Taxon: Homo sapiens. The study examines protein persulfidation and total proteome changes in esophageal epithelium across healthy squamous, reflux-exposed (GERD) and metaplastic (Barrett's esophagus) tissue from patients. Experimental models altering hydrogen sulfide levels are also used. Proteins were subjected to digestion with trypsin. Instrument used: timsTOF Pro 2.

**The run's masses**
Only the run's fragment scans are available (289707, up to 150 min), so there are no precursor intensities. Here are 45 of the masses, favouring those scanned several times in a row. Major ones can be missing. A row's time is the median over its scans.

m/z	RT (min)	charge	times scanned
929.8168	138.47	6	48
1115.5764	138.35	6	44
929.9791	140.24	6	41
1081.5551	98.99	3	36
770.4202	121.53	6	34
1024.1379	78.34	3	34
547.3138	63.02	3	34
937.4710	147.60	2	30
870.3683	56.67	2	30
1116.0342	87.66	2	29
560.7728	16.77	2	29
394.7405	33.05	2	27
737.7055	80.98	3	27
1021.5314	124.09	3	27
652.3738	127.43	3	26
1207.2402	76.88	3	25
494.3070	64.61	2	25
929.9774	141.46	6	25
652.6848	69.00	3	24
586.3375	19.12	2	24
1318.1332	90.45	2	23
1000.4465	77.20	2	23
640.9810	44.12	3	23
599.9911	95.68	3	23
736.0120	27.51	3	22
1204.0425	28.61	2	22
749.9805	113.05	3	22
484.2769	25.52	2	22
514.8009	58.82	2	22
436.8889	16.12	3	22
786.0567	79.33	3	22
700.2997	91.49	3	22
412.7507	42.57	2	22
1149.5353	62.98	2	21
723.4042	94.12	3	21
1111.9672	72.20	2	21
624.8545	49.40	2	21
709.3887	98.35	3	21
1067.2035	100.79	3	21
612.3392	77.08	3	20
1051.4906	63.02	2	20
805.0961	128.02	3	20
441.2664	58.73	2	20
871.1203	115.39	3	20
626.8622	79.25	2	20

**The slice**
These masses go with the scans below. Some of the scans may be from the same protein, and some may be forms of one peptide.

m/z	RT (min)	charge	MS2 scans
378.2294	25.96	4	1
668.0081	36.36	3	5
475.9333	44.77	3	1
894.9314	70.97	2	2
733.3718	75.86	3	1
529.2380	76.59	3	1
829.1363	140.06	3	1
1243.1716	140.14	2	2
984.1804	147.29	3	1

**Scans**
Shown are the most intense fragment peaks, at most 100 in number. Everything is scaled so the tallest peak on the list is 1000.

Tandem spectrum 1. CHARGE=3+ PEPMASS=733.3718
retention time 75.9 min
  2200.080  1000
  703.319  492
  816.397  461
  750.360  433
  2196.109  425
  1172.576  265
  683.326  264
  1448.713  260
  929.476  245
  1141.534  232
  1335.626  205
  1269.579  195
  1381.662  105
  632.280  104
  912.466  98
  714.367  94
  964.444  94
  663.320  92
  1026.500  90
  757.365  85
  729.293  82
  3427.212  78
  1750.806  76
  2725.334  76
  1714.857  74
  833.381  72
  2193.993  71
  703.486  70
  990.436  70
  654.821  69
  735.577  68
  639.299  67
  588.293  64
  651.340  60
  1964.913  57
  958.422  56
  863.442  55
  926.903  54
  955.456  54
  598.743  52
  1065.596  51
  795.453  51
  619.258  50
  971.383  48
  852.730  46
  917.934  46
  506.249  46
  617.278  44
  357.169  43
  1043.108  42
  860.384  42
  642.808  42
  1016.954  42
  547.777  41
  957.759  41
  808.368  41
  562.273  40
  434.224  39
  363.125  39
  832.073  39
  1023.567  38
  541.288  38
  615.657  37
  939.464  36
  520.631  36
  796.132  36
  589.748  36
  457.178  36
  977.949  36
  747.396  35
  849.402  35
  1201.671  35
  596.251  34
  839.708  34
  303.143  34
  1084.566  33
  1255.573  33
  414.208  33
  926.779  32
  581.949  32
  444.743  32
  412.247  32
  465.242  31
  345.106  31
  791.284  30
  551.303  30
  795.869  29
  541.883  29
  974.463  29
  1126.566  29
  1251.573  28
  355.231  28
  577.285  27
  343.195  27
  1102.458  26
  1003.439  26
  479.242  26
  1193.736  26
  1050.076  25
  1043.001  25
Peak identities: b6 703.319, b7 816.397, y7 750.360, b10 1172.576, y12-NH3 2+ 683.326, b12 1448.713, b8 929.476, y10 1141.534, b11 1335.626, y11 1269.579, b5 632.280, b8-NH3 912.466, y6 663.320, y9 1026.500, y8 863.442, b16-NH3 2+ 917.934, y5 562.273, y4 434.224, y17-NH3 2+ 939.464, b8 2+ 465.242, y11-H2O 1251.573, internal LLQ 355.231
Suggested sequence: RM[Oxidation]EAQALLQDYISTQSAKE 90%
Source protein: Alanyl-tRNA editing protein Aarsd1 (AARSD1, Q9BTE6)

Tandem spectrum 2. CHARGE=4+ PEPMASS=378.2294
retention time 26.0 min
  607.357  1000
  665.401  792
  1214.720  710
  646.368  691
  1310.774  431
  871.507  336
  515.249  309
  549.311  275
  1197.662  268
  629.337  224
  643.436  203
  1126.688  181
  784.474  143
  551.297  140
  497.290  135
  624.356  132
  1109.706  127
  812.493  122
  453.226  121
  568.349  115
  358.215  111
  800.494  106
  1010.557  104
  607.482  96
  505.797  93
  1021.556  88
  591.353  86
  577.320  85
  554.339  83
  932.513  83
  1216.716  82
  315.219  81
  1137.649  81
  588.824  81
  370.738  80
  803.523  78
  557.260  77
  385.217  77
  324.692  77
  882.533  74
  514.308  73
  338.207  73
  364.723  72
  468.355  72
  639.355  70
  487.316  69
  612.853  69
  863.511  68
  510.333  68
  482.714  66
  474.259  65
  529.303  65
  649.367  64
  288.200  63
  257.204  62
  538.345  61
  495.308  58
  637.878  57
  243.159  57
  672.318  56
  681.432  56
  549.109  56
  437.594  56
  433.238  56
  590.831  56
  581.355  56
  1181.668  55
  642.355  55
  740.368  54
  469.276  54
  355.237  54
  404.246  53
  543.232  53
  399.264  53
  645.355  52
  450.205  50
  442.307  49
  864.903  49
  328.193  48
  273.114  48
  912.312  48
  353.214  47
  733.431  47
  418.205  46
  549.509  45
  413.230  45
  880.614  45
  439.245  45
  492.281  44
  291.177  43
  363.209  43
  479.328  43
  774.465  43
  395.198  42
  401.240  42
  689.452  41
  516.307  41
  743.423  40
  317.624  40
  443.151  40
Peak identities: y10 2+ 607.357, y5 646.368, y11 1310.774, y7 871.507, y4 549.311, y5-NH3 629.337, y9 1126.688, internal PFL 358.215, y8-NH3 2+ 505.797, y3-NH3 385.217, y8 2+ 514.308, y11 3+ 437.594, y7 3+ 291.177, y6 774.465
Suggested sequence: AKPSVRPKPFLNR 99%
Source protein: SH3 and PX domain-containing protein 2A (SH3PXD2A, Q5TCZ1)

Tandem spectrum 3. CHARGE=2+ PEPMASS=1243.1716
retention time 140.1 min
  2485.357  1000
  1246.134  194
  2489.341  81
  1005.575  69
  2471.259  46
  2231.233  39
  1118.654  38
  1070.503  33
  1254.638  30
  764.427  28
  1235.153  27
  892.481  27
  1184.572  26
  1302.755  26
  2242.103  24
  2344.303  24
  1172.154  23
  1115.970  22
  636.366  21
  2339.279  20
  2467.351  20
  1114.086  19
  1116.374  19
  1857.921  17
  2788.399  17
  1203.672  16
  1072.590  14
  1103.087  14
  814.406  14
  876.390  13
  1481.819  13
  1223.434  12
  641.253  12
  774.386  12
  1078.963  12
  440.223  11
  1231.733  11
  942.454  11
Peak identities: prec 2485.357, y8 1005.575, y9 1118.654, b10 1070.503, b12 1254.638, y6 764.427, y7 892.481, y11 1302.755, y20 2+ 1172.154, y5 636.366, b21 2339.279, b8 814.406, y10 1231.733, b9 942.454
Suggested sequence: AALSSQQQQQLALLLQQFQTLK 90%
Source protein: GRB10-interacting GYF protein 2 (GIGYF2, Q6Y7W6)

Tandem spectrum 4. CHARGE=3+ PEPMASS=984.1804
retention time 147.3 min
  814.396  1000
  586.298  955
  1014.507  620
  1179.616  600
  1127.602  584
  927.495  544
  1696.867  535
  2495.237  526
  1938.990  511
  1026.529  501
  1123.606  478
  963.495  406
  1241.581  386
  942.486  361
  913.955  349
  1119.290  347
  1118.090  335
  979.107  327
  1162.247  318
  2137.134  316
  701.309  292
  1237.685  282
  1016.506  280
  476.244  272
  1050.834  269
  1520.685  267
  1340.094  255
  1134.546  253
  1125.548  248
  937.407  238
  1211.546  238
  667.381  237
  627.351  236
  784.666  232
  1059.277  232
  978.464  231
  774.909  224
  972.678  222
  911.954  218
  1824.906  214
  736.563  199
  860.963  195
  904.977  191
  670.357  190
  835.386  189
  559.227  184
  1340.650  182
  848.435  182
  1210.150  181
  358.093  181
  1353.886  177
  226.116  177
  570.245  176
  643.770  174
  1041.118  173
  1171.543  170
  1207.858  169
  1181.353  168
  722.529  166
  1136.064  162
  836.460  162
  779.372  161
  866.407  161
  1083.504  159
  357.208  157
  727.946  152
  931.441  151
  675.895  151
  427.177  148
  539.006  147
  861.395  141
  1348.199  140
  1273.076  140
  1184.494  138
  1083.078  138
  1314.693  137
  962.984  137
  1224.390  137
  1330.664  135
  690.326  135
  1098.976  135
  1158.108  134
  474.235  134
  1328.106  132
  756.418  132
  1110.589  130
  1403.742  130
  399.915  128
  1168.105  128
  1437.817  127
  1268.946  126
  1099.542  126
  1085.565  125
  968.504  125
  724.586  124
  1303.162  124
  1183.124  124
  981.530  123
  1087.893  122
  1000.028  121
Peak identities: y6 814.396, y4 586.298, y8 1014.507, y9 1127.602, b9 927.495, b11 1123.606, b20 2137.134, y5 701.309, b15-NH3 2+ 774.909, y16 2+ 962.984, b7 756.418, y9-NH3 1110.589, b22 2+ 1183.124
Suggested sequence: TDLKQGLNGVPILSEEELSLLDEFYK 90%
Source protein: Caprin-1 (CAPRIN1, Q14444)

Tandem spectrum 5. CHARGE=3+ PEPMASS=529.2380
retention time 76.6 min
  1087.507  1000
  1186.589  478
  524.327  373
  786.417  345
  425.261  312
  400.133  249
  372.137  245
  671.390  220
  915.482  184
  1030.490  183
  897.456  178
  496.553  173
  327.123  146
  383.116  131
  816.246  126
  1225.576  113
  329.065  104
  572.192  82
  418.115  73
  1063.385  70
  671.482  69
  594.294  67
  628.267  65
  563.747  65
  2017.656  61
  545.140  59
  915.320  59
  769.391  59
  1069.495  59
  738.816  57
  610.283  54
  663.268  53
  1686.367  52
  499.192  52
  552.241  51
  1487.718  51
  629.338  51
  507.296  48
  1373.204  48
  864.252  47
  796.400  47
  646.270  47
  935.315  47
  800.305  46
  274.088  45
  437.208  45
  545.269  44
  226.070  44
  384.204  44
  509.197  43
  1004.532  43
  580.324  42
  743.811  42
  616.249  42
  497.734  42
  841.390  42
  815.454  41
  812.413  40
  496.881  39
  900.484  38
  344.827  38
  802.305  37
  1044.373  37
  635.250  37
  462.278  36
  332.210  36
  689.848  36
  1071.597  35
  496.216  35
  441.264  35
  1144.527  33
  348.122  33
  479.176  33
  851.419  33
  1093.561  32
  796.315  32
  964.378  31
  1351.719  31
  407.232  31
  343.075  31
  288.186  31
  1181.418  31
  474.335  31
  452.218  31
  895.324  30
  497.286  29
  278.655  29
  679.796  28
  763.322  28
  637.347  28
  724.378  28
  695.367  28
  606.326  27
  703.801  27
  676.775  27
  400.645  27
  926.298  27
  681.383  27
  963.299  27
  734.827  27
Peak identities: y10 1186.589, b3 400.133, a3 372.137, b11 2+ 663.268, b4-CH4SO 499.192
Suggested sequence: DM[Oxidation]HYAKISSM[Oxidation]ENK 60%; alternatively none of these 40%
Source protein: Regulator of G-protein signaling protein-like (RGSL1, A5PLK6), if the peptide is right

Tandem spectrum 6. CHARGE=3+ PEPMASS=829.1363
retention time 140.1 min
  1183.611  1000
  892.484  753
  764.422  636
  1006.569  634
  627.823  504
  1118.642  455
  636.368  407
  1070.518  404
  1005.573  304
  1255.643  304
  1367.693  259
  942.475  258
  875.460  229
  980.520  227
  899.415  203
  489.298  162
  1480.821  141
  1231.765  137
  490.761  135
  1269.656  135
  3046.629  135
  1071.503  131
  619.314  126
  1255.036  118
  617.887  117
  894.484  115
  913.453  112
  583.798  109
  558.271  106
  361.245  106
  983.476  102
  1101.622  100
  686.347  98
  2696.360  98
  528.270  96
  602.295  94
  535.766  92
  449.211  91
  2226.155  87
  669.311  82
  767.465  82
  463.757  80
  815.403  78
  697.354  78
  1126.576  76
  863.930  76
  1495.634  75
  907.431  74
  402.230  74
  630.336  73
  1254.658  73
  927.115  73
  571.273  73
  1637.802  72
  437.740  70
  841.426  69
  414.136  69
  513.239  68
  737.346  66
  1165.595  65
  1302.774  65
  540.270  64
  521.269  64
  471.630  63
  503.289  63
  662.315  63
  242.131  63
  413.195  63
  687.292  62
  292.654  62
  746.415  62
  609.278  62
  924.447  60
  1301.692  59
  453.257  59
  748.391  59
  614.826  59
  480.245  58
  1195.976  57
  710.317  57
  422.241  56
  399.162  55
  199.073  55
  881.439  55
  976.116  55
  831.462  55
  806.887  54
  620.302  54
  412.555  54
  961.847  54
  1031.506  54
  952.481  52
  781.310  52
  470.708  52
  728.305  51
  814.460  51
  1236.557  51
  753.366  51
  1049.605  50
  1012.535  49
The same neutral mass as scan 3, at another charge and at about the same time. Recurring here: that scan's b10, b12, y5, y6, y7, y8, y9 and y11.
Peak identities: b11 1183.611, y7 892.484, y6 764.422, y9 1118.642, y5 636.368, b10 1070.518, y8 1005.573, b9 942.475, y7-NH3 875.460, y4 489.298, b14 1480.821, y10 1231.765, y3 361.245, y9-NH3 1101.622, b7 686.347, b20 2226.155, b7-NH3 669.311, b12 1254.658, y7-H2O 2+ 437.740, internal QQQQ 513.239, b11-H2O 1165.595, y11 1302.774, b6-H2O 540.270, y8 2+ 503.289, y6-H2O 746.415, b9-H2O 924.447
Suggested sequence: AALSSQQQQQLALLLQQFQTLK 90%
Source protein: GRB10-interacting GYF protein 2 (GIGYF2, Q6Y7W6)

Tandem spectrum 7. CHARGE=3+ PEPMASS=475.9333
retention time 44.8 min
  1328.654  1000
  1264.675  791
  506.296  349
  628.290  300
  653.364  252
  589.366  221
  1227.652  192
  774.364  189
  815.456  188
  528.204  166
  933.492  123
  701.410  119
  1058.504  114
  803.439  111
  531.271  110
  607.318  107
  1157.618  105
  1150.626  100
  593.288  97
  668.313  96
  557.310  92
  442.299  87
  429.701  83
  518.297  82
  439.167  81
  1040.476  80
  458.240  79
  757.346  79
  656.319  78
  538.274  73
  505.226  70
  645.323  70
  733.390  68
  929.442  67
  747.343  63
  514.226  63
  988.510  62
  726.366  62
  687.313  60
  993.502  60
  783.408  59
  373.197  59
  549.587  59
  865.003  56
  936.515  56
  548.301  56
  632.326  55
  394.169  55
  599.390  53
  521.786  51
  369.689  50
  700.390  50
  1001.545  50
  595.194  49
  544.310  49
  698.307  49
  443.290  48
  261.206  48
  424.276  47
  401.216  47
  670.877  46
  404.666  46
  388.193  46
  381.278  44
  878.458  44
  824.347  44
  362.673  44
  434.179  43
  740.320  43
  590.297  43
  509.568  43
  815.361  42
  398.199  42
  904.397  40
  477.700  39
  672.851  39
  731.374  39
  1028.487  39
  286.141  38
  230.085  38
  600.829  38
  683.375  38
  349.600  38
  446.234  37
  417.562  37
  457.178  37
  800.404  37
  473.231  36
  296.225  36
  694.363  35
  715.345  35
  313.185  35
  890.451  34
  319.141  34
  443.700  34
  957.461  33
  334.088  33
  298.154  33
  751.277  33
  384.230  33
Peak identities: no assignments
Suggested sequence: no peptide assigned

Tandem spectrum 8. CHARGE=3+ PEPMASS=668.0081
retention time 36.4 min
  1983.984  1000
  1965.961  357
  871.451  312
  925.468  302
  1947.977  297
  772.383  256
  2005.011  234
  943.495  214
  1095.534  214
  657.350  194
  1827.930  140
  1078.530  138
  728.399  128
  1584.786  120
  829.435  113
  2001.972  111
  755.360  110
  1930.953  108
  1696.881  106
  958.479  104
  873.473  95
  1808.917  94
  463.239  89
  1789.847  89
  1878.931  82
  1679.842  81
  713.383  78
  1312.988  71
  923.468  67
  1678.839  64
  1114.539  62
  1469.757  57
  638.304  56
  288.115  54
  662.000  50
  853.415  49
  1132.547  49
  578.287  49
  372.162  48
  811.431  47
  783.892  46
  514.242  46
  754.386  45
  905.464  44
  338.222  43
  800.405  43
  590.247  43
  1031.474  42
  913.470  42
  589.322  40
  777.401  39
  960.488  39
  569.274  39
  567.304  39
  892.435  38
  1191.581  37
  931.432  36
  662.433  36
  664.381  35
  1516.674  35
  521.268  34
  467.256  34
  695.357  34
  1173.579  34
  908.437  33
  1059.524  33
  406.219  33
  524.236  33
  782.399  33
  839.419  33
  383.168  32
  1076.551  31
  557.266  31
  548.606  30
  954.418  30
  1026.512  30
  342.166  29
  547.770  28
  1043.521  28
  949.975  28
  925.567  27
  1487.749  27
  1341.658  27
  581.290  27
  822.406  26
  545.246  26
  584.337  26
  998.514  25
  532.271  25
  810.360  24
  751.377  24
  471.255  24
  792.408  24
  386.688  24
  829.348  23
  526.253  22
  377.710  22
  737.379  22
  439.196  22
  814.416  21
Peak identities: no assignments
Suggested sequence: unknown

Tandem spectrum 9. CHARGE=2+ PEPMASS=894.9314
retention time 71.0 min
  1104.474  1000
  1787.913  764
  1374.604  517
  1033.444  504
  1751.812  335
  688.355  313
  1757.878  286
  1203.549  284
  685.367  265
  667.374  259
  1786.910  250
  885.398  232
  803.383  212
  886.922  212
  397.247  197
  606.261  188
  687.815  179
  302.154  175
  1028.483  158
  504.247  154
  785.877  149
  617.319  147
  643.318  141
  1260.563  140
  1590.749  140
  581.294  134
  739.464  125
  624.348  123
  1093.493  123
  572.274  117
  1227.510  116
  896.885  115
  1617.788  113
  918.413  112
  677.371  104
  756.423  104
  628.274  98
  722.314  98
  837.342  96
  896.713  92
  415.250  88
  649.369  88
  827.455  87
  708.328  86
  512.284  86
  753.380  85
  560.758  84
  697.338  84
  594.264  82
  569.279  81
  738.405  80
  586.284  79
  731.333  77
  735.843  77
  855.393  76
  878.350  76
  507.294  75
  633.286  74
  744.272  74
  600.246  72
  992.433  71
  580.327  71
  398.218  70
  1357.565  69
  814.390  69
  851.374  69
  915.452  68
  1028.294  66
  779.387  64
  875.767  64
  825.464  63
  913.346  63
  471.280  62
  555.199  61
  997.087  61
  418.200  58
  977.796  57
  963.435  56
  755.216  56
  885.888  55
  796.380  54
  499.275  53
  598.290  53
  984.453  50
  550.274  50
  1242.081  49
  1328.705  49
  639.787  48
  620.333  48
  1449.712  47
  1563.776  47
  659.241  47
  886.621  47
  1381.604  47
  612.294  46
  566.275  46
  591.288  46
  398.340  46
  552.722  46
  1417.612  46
Peak identities: y10 1104.474, y13 1374.604, y9 1033.444, y6 688.355, y11 1203.549, b7-H2O 667.374, y7 803.383, b4-H2O 397.247, y13 2+ 687.815, y4 504.247, y15-H2O 2+ 785.877, y5 617.319, y12 1260.563, y8 918.413, b8 756.423, b4 415.250, b6-NH3 569.279, b8-H2O 738.405, y14-NH3 2+ 735.843, y13-NH3 1357.565
Suggested sequence: SLTINGVADDDALAEER 99%
Source protein: DnaJ homolog subfamily B member 6 (DNAJB6, O75190)

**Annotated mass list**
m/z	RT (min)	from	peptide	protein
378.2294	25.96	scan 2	AKPSVRPKPFLNR	SH3PXD2A
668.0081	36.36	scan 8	not assigned	-
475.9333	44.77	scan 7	not assigned	-
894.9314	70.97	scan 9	SLTINGVADDDALAEER	DNAJB6
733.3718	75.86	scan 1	RM[Oxidation]EAQALLQDYISTQSAKE	AARSD1
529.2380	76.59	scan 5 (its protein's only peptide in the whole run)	DM[Oxidation]HYAKISSM[Oxidation]ENK (uncertain)	RGSL1, if the peptide is right (rests on one peptide)
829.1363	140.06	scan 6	AALSSQQQQQLALLLQQFQTLK	GIGYF2
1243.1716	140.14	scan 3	AALSSQQQQQLALLLQQFQTLK	GIGYF2
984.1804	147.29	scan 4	TDLKQGLNGVPILSEEELSLLDEFYK	CAPRIN1